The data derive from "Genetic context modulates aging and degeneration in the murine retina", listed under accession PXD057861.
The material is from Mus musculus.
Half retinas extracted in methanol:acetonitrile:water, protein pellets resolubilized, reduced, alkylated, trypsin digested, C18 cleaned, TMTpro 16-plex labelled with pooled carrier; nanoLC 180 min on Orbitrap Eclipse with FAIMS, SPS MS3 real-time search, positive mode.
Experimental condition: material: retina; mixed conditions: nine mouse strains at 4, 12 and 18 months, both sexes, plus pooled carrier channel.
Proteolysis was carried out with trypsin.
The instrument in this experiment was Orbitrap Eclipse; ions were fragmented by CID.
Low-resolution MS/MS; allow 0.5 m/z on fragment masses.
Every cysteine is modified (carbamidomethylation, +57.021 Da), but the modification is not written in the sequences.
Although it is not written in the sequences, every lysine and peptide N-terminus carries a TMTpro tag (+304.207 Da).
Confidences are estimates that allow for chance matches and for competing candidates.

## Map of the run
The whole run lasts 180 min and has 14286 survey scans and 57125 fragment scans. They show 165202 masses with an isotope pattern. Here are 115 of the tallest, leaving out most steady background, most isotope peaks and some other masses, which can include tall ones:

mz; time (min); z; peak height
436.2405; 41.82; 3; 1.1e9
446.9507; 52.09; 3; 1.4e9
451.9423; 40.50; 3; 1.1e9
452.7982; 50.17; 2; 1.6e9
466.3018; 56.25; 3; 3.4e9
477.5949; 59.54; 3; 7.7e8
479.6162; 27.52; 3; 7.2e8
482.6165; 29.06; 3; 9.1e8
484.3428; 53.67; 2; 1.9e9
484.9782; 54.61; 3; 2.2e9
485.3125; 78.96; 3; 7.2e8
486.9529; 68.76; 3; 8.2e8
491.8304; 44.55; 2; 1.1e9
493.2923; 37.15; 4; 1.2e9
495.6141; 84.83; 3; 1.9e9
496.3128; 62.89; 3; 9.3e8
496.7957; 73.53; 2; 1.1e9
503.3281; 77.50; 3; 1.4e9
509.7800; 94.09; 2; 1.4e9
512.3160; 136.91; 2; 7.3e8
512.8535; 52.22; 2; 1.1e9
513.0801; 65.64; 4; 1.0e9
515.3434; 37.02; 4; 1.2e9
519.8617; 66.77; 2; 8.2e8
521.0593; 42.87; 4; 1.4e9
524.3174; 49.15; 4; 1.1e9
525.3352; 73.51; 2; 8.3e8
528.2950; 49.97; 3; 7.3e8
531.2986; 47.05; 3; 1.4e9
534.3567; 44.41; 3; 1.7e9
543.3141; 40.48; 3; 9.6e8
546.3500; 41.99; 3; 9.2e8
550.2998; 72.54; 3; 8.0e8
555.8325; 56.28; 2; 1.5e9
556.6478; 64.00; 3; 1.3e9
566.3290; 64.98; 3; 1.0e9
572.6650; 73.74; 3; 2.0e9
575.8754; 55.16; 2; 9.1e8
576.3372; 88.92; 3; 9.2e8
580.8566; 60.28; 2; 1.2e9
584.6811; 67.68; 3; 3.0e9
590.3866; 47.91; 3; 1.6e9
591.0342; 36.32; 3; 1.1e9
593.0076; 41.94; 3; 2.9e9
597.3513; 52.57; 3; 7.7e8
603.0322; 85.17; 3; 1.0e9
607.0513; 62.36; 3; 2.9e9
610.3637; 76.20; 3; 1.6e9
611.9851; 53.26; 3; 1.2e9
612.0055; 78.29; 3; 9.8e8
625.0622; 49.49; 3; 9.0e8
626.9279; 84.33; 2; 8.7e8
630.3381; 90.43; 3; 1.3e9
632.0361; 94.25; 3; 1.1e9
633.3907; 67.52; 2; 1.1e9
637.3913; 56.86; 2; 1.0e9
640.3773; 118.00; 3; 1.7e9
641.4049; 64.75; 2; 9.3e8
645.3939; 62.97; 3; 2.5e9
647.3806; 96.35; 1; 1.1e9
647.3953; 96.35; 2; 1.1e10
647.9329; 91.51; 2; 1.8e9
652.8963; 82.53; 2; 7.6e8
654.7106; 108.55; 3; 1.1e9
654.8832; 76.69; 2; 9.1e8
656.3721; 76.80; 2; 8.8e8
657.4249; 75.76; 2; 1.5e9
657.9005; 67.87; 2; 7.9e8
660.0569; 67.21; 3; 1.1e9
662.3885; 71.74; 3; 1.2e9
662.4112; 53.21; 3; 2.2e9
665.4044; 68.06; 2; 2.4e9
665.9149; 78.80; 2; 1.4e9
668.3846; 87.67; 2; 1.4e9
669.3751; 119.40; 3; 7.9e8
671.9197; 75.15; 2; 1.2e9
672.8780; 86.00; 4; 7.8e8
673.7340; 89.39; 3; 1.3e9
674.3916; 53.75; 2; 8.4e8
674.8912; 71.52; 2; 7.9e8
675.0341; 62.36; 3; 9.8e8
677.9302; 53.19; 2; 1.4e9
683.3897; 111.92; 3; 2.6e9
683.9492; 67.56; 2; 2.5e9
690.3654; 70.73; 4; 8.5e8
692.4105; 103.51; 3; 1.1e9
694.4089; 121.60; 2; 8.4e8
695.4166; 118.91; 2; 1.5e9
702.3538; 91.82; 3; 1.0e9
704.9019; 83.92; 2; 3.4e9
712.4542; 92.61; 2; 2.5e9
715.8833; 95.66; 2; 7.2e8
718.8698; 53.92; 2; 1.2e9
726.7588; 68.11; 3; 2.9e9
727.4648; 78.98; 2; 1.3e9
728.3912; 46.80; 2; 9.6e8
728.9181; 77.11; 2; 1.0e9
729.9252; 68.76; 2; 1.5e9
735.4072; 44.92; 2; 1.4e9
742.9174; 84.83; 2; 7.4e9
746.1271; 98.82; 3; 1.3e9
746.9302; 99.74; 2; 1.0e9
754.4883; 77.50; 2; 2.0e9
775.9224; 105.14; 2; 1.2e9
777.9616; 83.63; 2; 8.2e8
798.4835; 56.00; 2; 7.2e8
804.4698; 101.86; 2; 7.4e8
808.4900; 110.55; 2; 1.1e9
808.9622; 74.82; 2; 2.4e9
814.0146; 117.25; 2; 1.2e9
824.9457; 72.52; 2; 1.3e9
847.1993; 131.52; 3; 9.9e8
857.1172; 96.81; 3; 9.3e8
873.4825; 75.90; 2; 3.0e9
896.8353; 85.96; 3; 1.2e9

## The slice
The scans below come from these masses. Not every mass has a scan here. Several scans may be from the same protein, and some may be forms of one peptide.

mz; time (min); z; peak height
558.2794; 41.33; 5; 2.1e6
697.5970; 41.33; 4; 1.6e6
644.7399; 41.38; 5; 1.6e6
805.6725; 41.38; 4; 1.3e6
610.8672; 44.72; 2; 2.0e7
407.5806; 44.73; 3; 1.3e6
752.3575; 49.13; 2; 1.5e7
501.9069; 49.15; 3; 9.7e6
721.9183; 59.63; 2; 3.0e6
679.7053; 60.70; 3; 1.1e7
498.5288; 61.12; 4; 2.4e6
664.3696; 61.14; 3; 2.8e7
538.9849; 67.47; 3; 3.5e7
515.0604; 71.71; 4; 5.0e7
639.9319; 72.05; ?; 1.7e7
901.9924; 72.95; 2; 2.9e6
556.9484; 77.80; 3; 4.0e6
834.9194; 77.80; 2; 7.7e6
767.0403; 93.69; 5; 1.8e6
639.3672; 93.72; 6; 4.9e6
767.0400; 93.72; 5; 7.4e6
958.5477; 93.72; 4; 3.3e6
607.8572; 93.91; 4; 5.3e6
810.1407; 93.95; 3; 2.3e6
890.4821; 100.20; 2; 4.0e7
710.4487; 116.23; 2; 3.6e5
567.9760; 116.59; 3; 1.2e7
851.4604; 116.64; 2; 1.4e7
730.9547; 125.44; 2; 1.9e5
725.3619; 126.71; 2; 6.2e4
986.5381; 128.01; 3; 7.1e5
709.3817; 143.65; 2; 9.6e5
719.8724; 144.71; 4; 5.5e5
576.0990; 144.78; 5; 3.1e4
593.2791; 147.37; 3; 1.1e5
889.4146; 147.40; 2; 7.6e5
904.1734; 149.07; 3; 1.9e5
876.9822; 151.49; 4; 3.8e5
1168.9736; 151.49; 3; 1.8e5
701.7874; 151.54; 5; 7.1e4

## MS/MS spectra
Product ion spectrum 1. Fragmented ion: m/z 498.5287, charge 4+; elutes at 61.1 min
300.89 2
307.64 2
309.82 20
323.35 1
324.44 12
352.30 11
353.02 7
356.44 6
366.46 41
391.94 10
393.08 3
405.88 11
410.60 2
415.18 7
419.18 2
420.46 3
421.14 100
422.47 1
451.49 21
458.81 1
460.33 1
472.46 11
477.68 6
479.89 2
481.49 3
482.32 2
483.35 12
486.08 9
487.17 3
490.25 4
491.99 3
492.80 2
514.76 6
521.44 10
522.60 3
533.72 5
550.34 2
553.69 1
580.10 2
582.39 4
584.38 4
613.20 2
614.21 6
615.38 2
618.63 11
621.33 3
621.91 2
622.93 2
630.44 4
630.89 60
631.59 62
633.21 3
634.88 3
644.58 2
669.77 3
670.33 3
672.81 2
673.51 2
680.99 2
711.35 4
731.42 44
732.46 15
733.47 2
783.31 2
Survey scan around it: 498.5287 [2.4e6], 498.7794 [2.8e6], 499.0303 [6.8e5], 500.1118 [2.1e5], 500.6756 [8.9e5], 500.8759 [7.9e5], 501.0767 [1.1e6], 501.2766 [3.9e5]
Interpretation: SEPIPESNEGPVK
Estimated confidence: 99%
Peaks accounted for:
y1: 451.49
y3^2+: 324.44
y9^2+: 630.89
b2: 521.44
b3: 618.63
b3^2+: 309.82
b4: 731.42
b4^2+: 366.46
b2 isotope: 522.60
b4 isotope: 732.46

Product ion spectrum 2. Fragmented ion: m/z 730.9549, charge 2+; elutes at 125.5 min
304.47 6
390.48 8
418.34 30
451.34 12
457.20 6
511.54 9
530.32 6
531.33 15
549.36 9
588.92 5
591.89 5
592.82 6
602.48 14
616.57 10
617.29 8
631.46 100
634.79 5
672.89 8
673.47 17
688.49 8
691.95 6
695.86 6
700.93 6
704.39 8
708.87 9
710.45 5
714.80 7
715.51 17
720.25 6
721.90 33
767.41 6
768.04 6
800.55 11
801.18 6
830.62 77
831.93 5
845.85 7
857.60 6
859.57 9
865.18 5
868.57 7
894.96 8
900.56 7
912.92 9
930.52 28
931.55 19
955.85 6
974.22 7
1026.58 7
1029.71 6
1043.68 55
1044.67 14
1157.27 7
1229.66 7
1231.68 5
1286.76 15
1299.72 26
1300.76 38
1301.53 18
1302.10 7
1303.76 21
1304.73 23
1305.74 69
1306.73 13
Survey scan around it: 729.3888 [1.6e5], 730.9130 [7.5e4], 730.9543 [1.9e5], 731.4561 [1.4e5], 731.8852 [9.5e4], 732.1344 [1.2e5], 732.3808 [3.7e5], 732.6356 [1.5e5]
Interpretation: LLALDTLLER
Estimated confidence: 99%
Peaks accounted for:
y4: 530.32
y5: 631.46
y7: 859.57
y8: 930.52
y9: 1043.68
b1: 418.34
b2: 531.33
b3: 602.48
b4: 715.51
b5: 830.62
b7: 1044.67
b9: 1286.76
precursor-H2O^2+: 721.90

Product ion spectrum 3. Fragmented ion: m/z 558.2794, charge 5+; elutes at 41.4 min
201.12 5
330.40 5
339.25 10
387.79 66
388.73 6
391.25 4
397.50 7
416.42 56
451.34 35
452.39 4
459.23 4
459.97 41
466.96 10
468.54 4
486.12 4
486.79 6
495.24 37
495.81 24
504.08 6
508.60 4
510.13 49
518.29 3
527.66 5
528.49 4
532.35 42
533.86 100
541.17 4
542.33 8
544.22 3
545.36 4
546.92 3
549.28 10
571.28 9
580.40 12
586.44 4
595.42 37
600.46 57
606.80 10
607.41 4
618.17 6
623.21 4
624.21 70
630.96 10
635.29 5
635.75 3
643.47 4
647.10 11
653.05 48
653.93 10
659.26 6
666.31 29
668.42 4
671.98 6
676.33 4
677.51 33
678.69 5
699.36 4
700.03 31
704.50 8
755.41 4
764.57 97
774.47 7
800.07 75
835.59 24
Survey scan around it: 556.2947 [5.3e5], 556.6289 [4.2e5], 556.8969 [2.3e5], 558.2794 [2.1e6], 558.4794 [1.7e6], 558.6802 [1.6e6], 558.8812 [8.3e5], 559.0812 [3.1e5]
Interpretation: NQEAGHEAAGEEAAEASGPPEK
Estimated confidence: 99%
Peaks accounted for:
y1: 451.34
y2: 580.40
y3: 677.51
y4: 774.47
y4^2+: 387.79
y5^2+: 416.42
y6^2+: 459.97
y9^2+: 595.42
y10^2+: 630.96
b3: 676.33
b8^2+: 571.28
b9^2+: 606.80
b11^2+: 700.03
b12^2+: 764.57
b13^2+: 800.07
b14^2+: 835.59
a1: 391.25
y1 isotope: 452.39
y3 isotope: 678.69

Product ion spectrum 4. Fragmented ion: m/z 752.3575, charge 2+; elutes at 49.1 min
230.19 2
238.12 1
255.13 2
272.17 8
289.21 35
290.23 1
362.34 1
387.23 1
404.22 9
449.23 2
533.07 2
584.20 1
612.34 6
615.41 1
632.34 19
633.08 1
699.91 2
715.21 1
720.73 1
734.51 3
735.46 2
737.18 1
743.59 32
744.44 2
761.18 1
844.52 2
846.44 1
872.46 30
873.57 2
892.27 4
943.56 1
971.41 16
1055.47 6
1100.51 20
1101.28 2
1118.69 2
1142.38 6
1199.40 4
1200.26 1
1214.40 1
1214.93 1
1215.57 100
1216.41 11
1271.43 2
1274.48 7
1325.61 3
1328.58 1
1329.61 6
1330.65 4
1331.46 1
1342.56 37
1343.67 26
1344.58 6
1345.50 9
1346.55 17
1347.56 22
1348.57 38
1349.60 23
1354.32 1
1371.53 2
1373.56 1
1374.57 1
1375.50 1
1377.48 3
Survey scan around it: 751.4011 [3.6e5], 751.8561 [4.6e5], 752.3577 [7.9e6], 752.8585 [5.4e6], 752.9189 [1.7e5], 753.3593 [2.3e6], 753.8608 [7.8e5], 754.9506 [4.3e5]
Interpretation: GSYMEVEDNR
Estimated confidence: 99%
Peaks accounted for:
y2: 289.21
y3: 404.22
y5: 632.34
y7: 892.27
y8: 1055.47
y9: 1142.38
b2: 449.23
b3: 612.34
b5: 872.46
b6: 971.41
b7: 1100.51
b8: 1215.57
b9: 1329.61
y2-NH3: 272.17
precursor-H2O^2+: 743.59
b5 isotope: 873.57
b8 isotope: 1216.41
b9 isotope: 1330.65

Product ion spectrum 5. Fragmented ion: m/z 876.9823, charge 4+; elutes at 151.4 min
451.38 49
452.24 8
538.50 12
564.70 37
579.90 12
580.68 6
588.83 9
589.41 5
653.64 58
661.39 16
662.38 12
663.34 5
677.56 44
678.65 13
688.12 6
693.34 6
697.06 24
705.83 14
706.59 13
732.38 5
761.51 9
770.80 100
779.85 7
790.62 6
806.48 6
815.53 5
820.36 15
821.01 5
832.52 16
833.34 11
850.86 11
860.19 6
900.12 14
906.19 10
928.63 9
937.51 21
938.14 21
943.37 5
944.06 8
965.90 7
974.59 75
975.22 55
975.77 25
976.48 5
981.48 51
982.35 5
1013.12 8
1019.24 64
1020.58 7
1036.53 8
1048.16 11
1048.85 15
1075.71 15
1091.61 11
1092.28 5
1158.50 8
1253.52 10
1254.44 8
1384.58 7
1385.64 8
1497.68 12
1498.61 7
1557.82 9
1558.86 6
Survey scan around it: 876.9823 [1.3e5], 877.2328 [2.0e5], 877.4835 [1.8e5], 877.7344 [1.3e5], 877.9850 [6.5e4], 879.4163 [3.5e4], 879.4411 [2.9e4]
Interpretation: GVSLPLGFTFSFPCQQNSLDQSILLK
Estimated confidence: 90%
Peaks accounted for:
y1: 451.38
y3: 677.56
y4: 790.62
y14^2+: 974.59
y15^2+: 1048.16
y16^2+: 1091.61
b4: 661.39
b7: 928.63
b8: 1075.71
b8^2+: 538.50
b12: 1557.82
b16^2+: 1036.53
y1 isotope: 452.24
y3 isotope: 678.65
b12 isotope: 1558.86

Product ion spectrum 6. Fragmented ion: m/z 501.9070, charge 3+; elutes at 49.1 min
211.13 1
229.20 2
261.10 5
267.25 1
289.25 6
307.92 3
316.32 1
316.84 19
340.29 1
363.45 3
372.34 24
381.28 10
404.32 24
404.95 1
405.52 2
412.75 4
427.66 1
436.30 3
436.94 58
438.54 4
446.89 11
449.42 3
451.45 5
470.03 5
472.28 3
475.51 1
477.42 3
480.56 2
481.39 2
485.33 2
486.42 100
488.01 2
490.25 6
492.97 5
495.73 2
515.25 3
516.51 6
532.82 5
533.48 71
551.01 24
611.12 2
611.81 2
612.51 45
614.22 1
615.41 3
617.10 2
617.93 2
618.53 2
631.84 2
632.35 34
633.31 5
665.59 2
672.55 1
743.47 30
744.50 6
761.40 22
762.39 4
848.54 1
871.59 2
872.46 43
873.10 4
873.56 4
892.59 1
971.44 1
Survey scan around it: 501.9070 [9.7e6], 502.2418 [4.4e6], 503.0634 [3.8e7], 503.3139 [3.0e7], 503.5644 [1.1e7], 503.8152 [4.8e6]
Same neutral mass as scan 4, in a different charge state and at about the same time. The peaks in common include that scan's b2, b3, b5, y2, y3 and y5.
Interpretation: GSYMEVEDNR
Estimated confidence: 99%
Peaks accounted for:
y2: 289.25
y3: 404.32
y4: 533.48
y5: 632.35
y5^2+: 316.84
y6: 761.40
y6^2+: 381.28
y7^2+: 446.89
b2: 449.42
b3: 612.51
b4: 743.47
b5: 872.46
b5^2+: 436.94
b6^2+: 486.42
b7^2+: 551.01
y4-H2O: 515.25
b6-H2O^2+: 477.42
y6-H2O^2+ or b4^2+: 372.34
y5 isotope: 633.31
b4 isotope: 744.50
y6 isotope: 762.39

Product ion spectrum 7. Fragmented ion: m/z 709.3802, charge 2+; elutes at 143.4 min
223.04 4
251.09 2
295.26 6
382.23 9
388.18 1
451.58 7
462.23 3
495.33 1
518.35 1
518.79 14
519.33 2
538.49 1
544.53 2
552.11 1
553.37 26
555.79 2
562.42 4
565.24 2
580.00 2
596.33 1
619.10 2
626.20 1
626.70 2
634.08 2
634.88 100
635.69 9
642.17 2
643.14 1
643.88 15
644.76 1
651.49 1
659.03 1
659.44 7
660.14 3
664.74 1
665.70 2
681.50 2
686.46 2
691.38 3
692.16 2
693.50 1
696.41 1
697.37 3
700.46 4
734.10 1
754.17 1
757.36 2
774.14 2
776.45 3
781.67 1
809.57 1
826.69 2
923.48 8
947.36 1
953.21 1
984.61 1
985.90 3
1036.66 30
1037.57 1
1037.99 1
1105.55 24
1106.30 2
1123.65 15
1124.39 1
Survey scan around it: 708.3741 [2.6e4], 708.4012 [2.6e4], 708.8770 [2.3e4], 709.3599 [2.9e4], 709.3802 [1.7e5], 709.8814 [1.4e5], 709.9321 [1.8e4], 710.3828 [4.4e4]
Interpretation: ELNDFISYL
Estimated confidence: 99%
Peaks accounted for:
y2: 295.26
y3: 382.23
b4: 776.45
b5: 923.48
b6: 1036.66
b7: 1123.65
b7-H2O: 1105.55
a2: 519.33
precursor-H2O^2+: 700.46
b6 isotope: 1037.57

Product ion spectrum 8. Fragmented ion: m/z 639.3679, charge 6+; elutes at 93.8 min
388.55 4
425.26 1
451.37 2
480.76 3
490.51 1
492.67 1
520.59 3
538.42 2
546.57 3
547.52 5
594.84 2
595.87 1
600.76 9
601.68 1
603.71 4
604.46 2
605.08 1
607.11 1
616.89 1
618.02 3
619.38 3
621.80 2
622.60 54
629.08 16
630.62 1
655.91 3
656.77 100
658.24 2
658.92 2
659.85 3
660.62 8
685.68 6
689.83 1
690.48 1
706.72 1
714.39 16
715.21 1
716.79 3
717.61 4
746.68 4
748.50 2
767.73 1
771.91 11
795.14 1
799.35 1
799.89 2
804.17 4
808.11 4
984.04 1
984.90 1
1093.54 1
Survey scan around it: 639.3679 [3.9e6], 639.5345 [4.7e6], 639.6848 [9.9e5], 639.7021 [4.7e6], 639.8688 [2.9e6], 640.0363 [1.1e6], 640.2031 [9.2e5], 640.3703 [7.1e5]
Interpretation: SQVETEDLILKPGVVHVIDIDRGEEK
Estimated confidence: 90%
Peaks accounted for:
y11^2+: 808.11
y15^3+: 656.77
b3: 619.38

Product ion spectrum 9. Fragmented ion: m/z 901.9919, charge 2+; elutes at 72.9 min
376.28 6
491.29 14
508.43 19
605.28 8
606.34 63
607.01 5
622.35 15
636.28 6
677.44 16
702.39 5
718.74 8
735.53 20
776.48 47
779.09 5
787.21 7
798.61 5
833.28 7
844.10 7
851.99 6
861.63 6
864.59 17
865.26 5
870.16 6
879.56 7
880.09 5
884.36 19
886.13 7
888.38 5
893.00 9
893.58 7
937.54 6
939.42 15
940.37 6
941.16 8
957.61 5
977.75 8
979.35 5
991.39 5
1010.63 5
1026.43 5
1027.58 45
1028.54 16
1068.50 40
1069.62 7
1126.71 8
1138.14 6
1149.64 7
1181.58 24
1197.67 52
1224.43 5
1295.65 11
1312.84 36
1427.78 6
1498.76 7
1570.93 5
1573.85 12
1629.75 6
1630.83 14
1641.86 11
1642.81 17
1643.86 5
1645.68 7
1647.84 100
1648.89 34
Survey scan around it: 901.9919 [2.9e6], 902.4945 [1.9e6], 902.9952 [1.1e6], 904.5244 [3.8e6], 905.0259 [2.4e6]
Interpretation: ADDAVYELNGK
Estimated confidence: 99%
Peaks accounted for:
y2: 508.43
y3: 622.35
y4: 735.53
y5: 864.59
y6: 1027.58
y7: 1126.71
y8: 1197.67
y9: 1312.84
y10: 1427.78
b1: 376.28
b2: 491.29
b3: 606.34
b4: 677.44
b5: 776.48
b6: 939.42
b7: 1068.50
b8: 1181.58
b9: 1295.65
y3-NH3: 605.28
y6-NH3: 1010.63
precursor-H2O^2+: 893.00
b6 isotope: 940.37
y6 isotope: 1028.54
b7 isotope: 1069.62

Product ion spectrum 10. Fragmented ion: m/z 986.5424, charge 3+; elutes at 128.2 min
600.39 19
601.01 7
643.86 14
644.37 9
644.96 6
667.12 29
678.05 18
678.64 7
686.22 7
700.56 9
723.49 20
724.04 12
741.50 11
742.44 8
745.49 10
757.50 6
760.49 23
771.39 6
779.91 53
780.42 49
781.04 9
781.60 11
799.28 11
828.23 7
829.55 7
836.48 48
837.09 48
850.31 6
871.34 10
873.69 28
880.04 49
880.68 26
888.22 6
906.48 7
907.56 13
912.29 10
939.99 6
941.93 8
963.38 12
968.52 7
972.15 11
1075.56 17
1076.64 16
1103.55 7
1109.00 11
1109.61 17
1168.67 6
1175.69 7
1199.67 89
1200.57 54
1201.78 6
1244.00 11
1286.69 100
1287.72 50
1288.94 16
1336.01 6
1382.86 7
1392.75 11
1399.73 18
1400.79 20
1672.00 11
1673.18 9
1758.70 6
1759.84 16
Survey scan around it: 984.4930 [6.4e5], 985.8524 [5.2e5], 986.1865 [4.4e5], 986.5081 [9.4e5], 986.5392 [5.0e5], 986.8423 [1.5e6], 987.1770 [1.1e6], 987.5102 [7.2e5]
Interpretation: QITIIDSPCLIISPCNSPTALALR
Estimated confidence: 90%
Peaks accounted for:
y7: 741.50
y11: 1199.67
y11^2+: 600.39
y12: 1286.69
y12^2+: 643.86
y13: 1399.73
y13^2+: 700.56
y17^2+: 941.93
b4: 760.49
b5: 873.69
b7: 1075.56
b9^2+: 667.12
b11^2+: 779.91
b12: 1672.00
b12^2+: 836.48
b13^2+: 880.04
b17^2+: 1109.00
b20^2+: 1244.00
b22^2+: 1336.01
b23^2+: 1392.75
y7-H2O or b10^2+: 723.49
y11 isotope: 1200.57
y12 isotope: 1287.72
b12 isotope: 1673.18

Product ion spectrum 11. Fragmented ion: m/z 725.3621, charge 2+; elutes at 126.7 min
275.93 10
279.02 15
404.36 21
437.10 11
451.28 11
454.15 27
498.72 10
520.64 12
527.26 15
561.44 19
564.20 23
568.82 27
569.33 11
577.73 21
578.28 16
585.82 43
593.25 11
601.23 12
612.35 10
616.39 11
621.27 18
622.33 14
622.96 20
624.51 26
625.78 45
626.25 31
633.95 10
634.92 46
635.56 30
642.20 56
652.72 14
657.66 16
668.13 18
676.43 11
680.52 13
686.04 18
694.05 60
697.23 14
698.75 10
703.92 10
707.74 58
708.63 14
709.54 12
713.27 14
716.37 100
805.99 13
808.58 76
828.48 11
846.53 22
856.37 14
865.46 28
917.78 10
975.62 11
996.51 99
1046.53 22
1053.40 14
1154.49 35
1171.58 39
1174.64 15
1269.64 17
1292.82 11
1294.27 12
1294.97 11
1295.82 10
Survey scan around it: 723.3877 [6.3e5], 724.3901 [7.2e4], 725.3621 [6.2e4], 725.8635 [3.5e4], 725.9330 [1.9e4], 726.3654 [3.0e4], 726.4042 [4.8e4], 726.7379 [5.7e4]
Interpretation: VFAWGMGTNY
Estimated confidence: 99%
Peaks accounted for:
y4: 454.15
y6: 642.20
y7: 828.48
y9: 1046.53
b1: 404.36
b4: 808.58
b5: 865.46
b6: 996.51
b7: 1053.40
b8: 1154.49
y2-NH3: 279.02
y4-NH3: 437.10
precursor-H2O^2+: 716.37

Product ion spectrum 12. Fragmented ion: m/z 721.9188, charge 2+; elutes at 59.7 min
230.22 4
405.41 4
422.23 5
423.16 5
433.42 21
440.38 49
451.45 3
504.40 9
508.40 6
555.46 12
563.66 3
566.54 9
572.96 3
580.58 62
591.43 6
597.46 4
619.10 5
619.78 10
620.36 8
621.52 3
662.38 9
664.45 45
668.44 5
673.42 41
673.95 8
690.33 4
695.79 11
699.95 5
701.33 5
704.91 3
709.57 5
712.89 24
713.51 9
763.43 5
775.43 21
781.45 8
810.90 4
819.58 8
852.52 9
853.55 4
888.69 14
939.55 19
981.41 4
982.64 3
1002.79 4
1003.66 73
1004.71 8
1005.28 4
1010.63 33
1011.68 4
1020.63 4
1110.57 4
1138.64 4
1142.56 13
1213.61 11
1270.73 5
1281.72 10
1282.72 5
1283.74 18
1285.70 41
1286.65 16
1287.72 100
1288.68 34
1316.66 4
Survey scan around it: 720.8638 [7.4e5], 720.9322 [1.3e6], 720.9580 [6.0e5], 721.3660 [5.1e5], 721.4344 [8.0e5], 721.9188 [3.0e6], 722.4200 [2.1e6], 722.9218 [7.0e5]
Interpretation: QASALIDRPAP
Estimated confidence: 99%
Peaks accounted for:
y4: 440.38
y5: 555.46
y6: 668.44
y7: 781.45
y8: 852.52
y9: 939.55
y10: 1010.63
b1: 433.42
b2: 504.40
b3: 591.43
b4: 662.38
b5: 775.43
b6: 888.69
b7: 1003.66
b8^2+: 580.58
b10^2+: 664.45
y4-H2O: 422.23
y7-H2O: 763.43
b8-NH3: 1142.56
a1: 405.41
precursor-H2O^2+: 712.89
y8 isotope: 853.55
b7 isotope: 1004.71
y10 isotope: 1011.68

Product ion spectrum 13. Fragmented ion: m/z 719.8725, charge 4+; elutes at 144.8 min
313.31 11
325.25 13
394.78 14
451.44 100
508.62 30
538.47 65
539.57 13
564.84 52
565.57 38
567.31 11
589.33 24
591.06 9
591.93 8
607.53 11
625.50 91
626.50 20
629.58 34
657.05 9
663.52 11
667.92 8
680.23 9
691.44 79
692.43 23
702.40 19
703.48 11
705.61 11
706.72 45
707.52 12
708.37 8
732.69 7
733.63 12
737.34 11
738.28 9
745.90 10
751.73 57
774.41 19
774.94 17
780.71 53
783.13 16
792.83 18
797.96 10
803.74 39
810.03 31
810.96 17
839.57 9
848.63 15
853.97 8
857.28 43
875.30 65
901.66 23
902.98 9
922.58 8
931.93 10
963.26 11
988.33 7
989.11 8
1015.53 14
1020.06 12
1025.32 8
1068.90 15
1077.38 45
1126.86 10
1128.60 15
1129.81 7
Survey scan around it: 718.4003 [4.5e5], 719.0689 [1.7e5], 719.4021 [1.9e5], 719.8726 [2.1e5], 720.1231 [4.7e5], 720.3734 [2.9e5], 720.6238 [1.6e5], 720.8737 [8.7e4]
Interpretation: ASDLPLNIECFMNDLDVSSK
Estimated confidence: 99%
Peaks accounted for:
y1: 451.44
y2: 538.47
y3: 625.50
y3^2+: 313.31
y5: 839.57
y9^2+: 657.05
y12^2+: 875.30
b4: 691.44
b6: 901.66
b7: 1015.53
b9^2+: 629.58
b11^2+: 783.13
b12^2+: 848.63
b14^2+: 963.26
b16^2+: 1077.38
b17^2+: 1126.86
y13-H2O^2+: 922.58
a4: 663.52
y2 isotope: 539.57
y3 isotope: 626.50
b4 isotope: 692.43

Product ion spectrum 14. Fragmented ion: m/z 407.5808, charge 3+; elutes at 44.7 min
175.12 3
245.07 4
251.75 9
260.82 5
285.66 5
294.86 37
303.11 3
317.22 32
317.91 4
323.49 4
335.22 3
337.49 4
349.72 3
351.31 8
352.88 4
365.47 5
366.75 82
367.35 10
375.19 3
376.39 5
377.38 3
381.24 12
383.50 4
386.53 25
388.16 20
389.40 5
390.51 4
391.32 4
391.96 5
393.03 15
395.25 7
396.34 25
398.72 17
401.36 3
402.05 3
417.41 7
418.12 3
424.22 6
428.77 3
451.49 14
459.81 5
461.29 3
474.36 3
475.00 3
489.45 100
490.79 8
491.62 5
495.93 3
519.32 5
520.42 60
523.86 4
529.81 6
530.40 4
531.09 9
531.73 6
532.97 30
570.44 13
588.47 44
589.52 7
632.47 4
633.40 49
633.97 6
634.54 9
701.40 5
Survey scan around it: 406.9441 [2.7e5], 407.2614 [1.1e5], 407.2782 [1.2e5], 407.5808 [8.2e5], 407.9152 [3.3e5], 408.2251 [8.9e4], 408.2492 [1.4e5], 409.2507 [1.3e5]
Interpretation: SQIVTNVR
Estimated confidence: 99%
Peaks accounted for:
y3: 388.16
y4: 489.45
y5: 588.47
y5^2+: 294.86
b2: 520.42
b3: 633.40
b4^2+: 366.75
y5-H2O: 570.44
y5 isotope: 589.52

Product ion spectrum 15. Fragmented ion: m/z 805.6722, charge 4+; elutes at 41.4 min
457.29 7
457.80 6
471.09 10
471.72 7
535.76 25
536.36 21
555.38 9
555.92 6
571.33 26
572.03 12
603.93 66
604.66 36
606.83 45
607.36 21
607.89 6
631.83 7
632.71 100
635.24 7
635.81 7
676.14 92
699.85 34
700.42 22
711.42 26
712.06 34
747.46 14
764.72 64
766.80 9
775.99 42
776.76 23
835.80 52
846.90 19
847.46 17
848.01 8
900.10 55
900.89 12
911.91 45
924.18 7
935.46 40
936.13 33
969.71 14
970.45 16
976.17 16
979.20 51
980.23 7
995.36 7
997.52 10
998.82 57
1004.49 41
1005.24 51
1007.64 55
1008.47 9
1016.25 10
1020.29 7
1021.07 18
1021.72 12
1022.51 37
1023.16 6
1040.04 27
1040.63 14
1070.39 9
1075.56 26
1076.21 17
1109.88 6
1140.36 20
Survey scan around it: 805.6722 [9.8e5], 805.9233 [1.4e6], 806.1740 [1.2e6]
Compared with scan 3, this peptide measures about 432.30 Da heavier. Recurring here: that scan's b8^2+, b9^2+, b11^2+, b12^2+ and b14^2+. Moved by the same mass, divided by the ion's charge: scan 3's y3 to 1109.88 (y4 here), y4^2+ to 603.93 (y5^2+ here), y10^2+ to 846.90 (y11^2+ here).
Interpretation: NQEAGHEAAGEEAAEASGPPEKK
Estimated confidence: 99%
Peaks accounted for:
y4: 1109.88
y4^2+: 555.38
y5^2+: 603.93
y9^2+: 775.99
y11^2+: 846.90
y12^2+: 911.91
y13^2+: 976.17
y14^2+: 1004.49
y15^2+: 1040.04
y16^2+: 1075.56
y17^2+: 1140.36
b4: 747.46
b7: 1070.39
b7^2+: 535.76
b8^2+: 571.33
b9^2+: 606.83
b10^2+: 635.24
b11^2+: 699.85
b12^2+: 764.72
b14^2+: 835.80
b15^2+: 900.10
b16^2+: 935.46
b17^2+: 979.20
b18^2+: 1007.64
y7^2+ or b3: 676.14
y8^2+ or y16-H2O^3+: 711.42

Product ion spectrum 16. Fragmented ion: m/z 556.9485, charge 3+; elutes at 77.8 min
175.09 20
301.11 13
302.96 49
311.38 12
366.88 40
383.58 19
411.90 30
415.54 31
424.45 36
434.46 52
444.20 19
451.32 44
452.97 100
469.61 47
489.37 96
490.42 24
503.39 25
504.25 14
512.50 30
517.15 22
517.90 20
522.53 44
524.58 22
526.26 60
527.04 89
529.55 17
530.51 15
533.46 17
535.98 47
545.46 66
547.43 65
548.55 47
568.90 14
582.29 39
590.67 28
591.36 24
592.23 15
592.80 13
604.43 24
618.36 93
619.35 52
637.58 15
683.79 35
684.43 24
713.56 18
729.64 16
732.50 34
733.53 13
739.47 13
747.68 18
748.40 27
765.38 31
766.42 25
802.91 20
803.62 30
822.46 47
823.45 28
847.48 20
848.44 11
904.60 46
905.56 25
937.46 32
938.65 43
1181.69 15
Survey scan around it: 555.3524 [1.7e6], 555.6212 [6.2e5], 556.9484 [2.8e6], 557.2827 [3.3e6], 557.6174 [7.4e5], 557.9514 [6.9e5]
Interpretation: EIGQDGFEWQR
Estimated confidence: 99%
Peaks accounted for:
y1: 175.09
y3: 489.37
y4: 618.36
y5: 765.38
y5^2+: 383.58
y6: 822.46
y6^2+: 411.90
y7: 937.46
y7^2+: 469.61
y8^2+: 533.46
b1: 434.46
b2: 547.43
b3: 604.43
b4: 732.50
b5: 847.48
b5^2+: 424.45
b6: 904.60
b6^2+: 452.97
b7^2+: 526.26
b9^2+: 683.79
y3 isotope: 490.42
b4 isotope: 733.53
y6 isotope: 823.45
b5 isotope: 848.44
b6 isotope: 905.56

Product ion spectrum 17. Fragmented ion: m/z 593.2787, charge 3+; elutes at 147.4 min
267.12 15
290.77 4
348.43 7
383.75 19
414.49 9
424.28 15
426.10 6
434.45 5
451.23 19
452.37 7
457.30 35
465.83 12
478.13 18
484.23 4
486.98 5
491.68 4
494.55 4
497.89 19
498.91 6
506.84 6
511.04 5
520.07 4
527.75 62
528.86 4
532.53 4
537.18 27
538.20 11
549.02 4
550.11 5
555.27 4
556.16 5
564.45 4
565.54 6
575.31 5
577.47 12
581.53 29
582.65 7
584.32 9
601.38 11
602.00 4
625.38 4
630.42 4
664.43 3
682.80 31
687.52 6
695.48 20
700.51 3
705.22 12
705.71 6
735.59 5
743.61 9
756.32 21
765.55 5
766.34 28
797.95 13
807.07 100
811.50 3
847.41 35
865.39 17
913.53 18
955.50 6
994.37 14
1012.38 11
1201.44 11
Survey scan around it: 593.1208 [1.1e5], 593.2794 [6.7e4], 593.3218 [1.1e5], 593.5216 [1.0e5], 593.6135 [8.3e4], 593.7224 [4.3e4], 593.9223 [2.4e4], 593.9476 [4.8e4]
Interpretation: FQDAFCGAYFTF
Estimated confidence: 99%
Peaks accounted for:
y2: 267.12
y4: 577.47
y6: 705.22
y7: 865.39
y8: 1012.38
b3: 695.48
b4: 766.34
b4^2+: 383.75
b5: 913.53
b5^2+: 457.30
b6^2+: 537.18
b8: 1201.44
b8^2+: 601.38
b9^2+: 682.80
b10^2+: 756.32
b11^2+: 807.07
b11-H2O^2+: 797.95
a1: 424.28

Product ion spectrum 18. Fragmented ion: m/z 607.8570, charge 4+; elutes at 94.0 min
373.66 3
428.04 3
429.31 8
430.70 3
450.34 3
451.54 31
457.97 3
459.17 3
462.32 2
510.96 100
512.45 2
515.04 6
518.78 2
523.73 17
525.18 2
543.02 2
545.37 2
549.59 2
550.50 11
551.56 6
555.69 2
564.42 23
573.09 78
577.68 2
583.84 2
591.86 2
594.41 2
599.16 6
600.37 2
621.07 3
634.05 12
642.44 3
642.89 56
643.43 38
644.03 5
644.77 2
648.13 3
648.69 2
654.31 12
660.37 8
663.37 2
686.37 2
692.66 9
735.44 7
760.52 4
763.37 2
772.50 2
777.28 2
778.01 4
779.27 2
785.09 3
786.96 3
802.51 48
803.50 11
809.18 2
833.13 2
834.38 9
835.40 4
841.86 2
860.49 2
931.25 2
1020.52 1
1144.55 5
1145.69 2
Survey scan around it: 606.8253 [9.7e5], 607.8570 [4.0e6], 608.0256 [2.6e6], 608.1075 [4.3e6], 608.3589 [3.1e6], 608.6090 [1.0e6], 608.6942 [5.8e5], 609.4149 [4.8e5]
Interpretation: TLNINGQVPTGDGPPLVK
Estimated confidence: 99%
Peaks accounted for:
y1: 451.54
y2: 550.50
y4: 760.52
y6^2+: 457.97
y10^2+: 642.89
y11^2+: 692.66
y13^2+: 785.09
b8^2+: 573.09
y10-H2O^2+: 634.05

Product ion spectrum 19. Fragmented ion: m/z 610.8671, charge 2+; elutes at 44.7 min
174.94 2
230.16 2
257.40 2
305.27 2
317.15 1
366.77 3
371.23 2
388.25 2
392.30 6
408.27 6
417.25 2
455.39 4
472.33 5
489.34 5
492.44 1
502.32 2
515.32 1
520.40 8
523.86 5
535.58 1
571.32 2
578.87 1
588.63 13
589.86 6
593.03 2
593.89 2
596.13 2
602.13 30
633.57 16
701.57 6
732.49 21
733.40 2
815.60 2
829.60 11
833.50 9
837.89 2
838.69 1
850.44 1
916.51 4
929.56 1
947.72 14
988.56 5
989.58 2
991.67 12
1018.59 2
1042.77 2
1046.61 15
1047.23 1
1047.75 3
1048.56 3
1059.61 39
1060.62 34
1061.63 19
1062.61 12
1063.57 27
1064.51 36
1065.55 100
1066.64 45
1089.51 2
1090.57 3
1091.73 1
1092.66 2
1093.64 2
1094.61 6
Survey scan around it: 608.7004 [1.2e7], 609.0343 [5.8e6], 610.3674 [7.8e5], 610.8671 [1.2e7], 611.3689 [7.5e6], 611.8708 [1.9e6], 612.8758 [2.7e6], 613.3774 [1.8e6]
Same neutral mass as scan 14, in a different charge state and at about the same time. Recurring here: that scan's b2, b3, y4 and y5.
Interpretation: SQIVTNVR
Estimated confidence: 99%
Peaks accounted for:
y4: 489.34
y5: 588.63
y6: 701.57
y7: 829.60
b1: 392.30
b2: 520.40
b3: 633.57
b4: 732.49
b5: 833.50
b6: 947.72
b7: 1046.61
y2-NH3: 257.40
y4-NH3: 472.33
y5-NH3: 571.32
precursor-H2O^2+: 602.13
b4 isotope: 733.40

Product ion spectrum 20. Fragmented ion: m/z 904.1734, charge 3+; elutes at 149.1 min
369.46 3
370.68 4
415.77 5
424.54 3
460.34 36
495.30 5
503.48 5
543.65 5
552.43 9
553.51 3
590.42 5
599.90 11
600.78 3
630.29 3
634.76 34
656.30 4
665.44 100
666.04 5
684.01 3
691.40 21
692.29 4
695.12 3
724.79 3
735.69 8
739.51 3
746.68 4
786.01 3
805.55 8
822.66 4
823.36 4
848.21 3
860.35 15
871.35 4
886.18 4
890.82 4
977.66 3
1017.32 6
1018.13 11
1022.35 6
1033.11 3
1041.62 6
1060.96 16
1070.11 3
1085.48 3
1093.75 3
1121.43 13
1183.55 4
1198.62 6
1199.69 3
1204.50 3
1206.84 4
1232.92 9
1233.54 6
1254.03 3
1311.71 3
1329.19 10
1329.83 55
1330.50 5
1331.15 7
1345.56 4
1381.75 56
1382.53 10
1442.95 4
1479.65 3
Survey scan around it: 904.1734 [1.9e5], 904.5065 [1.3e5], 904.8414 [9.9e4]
Interpretation: DSLDLASDFLPPIKETDLL
Estimated confidence: 99%
Peaks accounted for:
y5: 590.42
y8: 1232.92
y9: 1329.83
y9^2+: 665.44
y10: 1442.95
b6^2+: 460.34
b8: 1121.43
b9^2+: 634.76
b10: 1381.75
b10^2+: 691.40
b14^2+: 1060.96

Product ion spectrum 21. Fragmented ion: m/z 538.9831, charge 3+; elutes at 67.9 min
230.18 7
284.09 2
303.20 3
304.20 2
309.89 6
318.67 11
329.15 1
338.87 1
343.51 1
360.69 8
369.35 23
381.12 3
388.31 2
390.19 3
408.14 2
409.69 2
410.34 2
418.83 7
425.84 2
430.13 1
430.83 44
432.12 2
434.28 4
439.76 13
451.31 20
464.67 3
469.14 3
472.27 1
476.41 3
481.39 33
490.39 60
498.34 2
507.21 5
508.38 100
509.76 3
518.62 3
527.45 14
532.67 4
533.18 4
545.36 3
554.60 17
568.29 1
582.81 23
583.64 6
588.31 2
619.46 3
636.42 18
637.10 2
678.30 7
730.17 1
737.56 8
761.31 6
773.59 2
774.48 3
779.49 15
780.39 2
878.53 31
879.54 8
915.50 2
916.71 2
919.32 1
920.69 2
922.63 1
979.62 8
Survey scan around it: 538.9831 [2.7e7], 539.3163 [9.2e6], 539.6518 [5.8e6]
Interpretation: EPFTVTQGK
Estimated confidence: 99%
Peaks accounted for:
y1: 451.31
y2: 508.38
y3: 636.42
y3^2+: 318.67
y4: 737.56
y4^2+: 369.35
y5^2+: 418.83
b1: 434.28
b3: 678.30
b4: 779.49
b5: 878.53
b5^2+: 439.76
b6: 979.62
b7^2+: 554.60
b8^2+: 582.81
y3-NH3: 619.46
b5-H2O^2+: 430.83
b6-H2O^2+: 481.39
b7-H2O^2+: 545.36
y4-NH3^2+ or y4-H2O^2+: 360.69
b6^2+ or y2-H2O: 490.39
b4 isotope: 780.39
b5 isotope: 879.54

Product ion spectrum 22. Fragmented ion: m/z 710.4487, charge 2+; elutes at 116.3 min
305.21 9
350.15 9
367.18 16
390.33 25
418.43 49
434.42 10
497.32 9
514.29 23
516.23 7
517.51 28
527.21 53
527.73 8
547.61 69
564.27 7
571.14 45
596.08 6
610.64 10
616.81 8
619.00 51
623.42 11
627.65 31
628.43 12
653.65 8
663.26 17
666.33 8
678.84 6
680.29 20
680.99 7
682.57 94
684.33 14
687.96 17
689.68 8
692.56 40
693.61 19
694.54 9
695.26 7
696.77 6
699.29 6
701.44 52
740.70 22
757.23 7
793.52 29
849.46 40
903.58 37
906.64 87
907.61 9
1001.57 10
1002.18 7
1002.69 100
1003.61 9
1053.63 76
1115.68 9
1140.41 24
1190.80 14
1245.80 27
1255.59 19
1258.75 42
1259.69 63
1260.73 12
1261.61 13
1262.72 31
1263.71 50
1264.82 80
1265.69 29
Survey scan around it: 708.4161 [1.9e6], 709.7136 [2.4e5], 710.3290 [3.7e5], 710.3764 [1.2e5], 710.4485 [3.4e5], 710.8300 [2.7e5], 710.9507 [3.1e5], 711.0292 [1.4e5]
Interpretation: LVYILPLER
Estimated confidence: 99%
Peaks accounted for:
y4: 514.29
y5: 627.65
y6: 740.70
y7: 903.58
y8: 1002.69
b1: 418.43
b2: 517.51
b3: 680.29
b4: 793.52
b5: 906.64
b8: 1245.80
y4-NH3: 497.32
a1: 390.33
precursor-H2O^2+: 701.44
b5 isotope: 907.61

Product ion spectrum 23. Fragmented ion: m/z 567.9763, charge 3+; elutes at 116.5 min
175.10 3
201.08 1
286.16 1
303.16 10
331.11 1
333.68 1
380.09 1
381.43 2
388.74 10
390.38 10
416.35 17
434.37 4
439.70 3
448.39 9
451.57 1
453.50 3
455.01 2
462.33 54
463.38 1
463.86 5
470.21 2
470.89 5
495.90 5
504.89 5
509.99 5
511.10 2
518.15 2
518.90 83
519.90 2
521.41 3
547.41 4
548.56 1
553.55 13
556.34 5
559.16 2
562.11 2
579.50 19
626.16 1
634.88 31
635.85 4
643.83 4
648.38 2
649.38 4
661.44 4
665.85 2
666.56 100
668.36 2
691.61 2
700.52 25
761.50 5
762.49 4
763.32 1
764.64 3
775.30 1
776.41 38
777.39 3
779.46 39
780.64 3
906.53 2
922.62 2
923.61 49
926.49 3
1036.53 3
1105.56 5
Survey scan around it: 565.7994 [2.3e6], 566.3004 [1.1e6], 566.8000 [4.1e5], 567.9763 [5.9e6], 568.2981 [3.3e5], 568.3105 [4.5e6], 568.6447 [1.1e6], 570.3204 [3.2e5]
Compared with scan 7, the neutral mass is about 284.16 Da heavier. Shared peaks include scan 7's b4, b5 and b6. Shifted by that mass: that scan's y2 to 579.50 (y4 here), y3 to 666.56 (y5 here).
Interpretation: ELNDFISYLQR
Estimated confidence: 99%
Peaks accounted for:
y1: 175.10
y2: 303.16
y3: 416.35
y4: 579.50
y5: 666.56
y6: 779.46
y6^2+: 390.38
y7: 926.49
y7^2+: 463.86
y8^2+: 521.41
y10^2+: 634.88
b1: 434.37
b2: 547.41
b3: 661.44
b4: 776.41
b4^2+: 388.74
b5: 923.61
b5^2+: 462.33
b6: 1036.53
b6^2+: 518.90
b8^2+: 643.83
b9^2+: 700.52
b10^2+: 764.64
y5-H2O: 648.38
y5-NH3: 649.38
y6-H2O: 761.50
b5-NH3: 906.53
b5-H2O^2+: 453.50
b6-H2O^2+: 509.99
b7-H2O^2+: 553.55
b2 isotope: 548.56
b4 isotope: 777.39
y6 isotope: 780.64

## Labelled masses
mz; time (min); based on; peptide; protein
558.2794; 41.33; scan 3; NQEAGHEAAGEEAAEASGPPEK; Lyar
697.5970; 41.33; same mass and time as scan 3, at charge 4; NQEAGHEAAGEEAAEASGPPEK; Lyar
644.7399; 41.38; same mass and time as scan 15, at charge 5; NQEAGHEAAGEEAAEASGPPEKK; Lyar
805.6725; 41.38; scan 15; NQEAGHEAAGEEAAEASGPPEKK; Lyar
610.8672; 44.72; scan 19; SQIVTNVR; Hspa4l
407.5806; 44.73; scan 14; SQIVTNVR; Hspa4l
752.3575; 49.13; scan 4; GSYMEVEDNR; Aqp4
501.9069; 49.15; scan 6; GSYMEVEDNR; Aqp4
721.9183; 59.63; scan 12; QASALIDRPAP; Epb41 (or a close relative)
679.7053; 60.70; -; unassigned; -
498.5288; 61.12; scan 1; SEPIPESNEGPVK; Pdia3
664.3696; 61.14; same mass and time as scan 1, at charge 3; SEPIPESNEGPVK; Pdia3
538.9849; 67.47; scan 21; EPFTVTQGK; Dek
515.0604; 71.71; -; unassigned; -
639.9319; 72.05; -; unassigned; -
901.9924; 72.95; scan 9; ADDAVYELNGK; Srsf4
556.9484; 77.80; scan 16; EIGQDGFEWQR; Map4
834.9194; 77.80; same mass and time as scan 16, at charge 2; EIGQDGFEWQR; Map4
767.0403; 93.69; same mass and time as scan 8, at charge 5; SQVETEDLILKPGVVHVIDIDRGEEK; Aqp4
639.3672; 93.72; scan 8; SQVETEDLILKPGVVHVIDIDRGEEK; Aqp4
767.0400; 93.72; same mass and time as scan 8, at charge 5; SQVETEDLILKPGVVHVIDIDRGEEK; Aqp4
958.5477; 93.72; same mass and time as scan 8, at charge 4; SQVETEDLILKPGVVHVIDIDRGEEK; Aqp4
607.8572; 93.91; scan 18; TLNINGQVPTGDGPPLVK; Epb41
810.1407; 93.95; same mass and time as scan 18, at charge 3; TLNINGQVPTGDGPPLVK; Epb41
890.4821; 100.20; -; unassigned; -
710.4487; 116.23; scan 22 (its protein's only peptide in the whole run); LVYILPLER; Abca9 (or a close relative) (rests on one peptide)
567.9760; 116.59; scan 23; ELNDFISYLQR; Pdia3
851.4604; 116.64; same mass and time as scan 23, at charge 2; ELNDFISYLQR; Pdia3
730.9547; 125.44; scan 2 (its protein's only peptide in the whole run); LLALDTLLER; Thada (rests on one peptide)
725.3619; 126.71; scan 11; VFAWGMGTNY; Rcc1
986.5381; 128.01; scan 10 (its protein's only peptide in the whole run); QITIIDSPCLIISPCNSPTALALR; Gnl3 (rests on one peptide)
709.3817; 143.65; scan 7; ELNDFISYL; Pdia3
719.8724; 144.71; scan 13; ASDLPLNIECFMNDLDVSSK; Hspa4l
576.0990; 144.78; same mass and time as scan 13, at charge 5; ASDLPLNIECFMNDLDVSSK; Hspa4l
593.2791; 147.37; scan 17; FQDAFCGAYFTF; Rcc1
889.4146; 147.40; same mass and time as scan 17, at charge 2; FQDAFCGAYFTF; Rcc1
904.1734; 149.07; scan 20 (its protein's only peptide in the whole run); DSLDLASDFLPPIKETDLL; Aqp4 (rests on one peptide)
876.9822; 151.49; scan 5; GVSLPLGFTFSFPCQQNSLDQSILLK; Hk2
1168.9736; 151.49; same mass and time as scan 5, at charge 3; GVSLPLGFTFSFPCQQNSLDQSILLK; Hk2
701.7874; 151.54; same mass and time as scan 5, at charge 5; GVSLPLGFTFSFPCQQNSLDQSILLK; Hk2

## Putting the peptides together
- Scans 1, 7 and 23: 3 peptides of Protein disulfide-isomerase A3 (Pdia3, P27773). These scans cover residues 367-379 and 472-482 of its 505 residues.
- Scans 3 and 15: 2 peptides of Cell growth-regulating nucleolar protein (Lyar, Q08288). These scans cover residues 223-245 of its 388 residues.
- Scans 4, 6 and 8: 2 peptides of Aquaporin-4 (Aqp4, P55088). These scans cover residues 275-310 of its 323 residues.
- Scans 11 and 17: 2 peptides of Regulator of chromosome condensation (Rcc1, Q8VE37). These scans cover residues 242-253 and 366-375 of its 421 residues.
- Scans 12 and 18: 2 peptides of Protein 4.1 (Epb41, P48193). These scans cover residues 520-530 and 710-727 of its 858 residues. 1 of the peptides could also come from a close relative.
- Scans 13, 14 and 19: 2 peptides of Heat shock 70 kDa protein 4L (Hspa4l, P48722). These scans cover residues 54-61 and 281-300 of its 838 residues.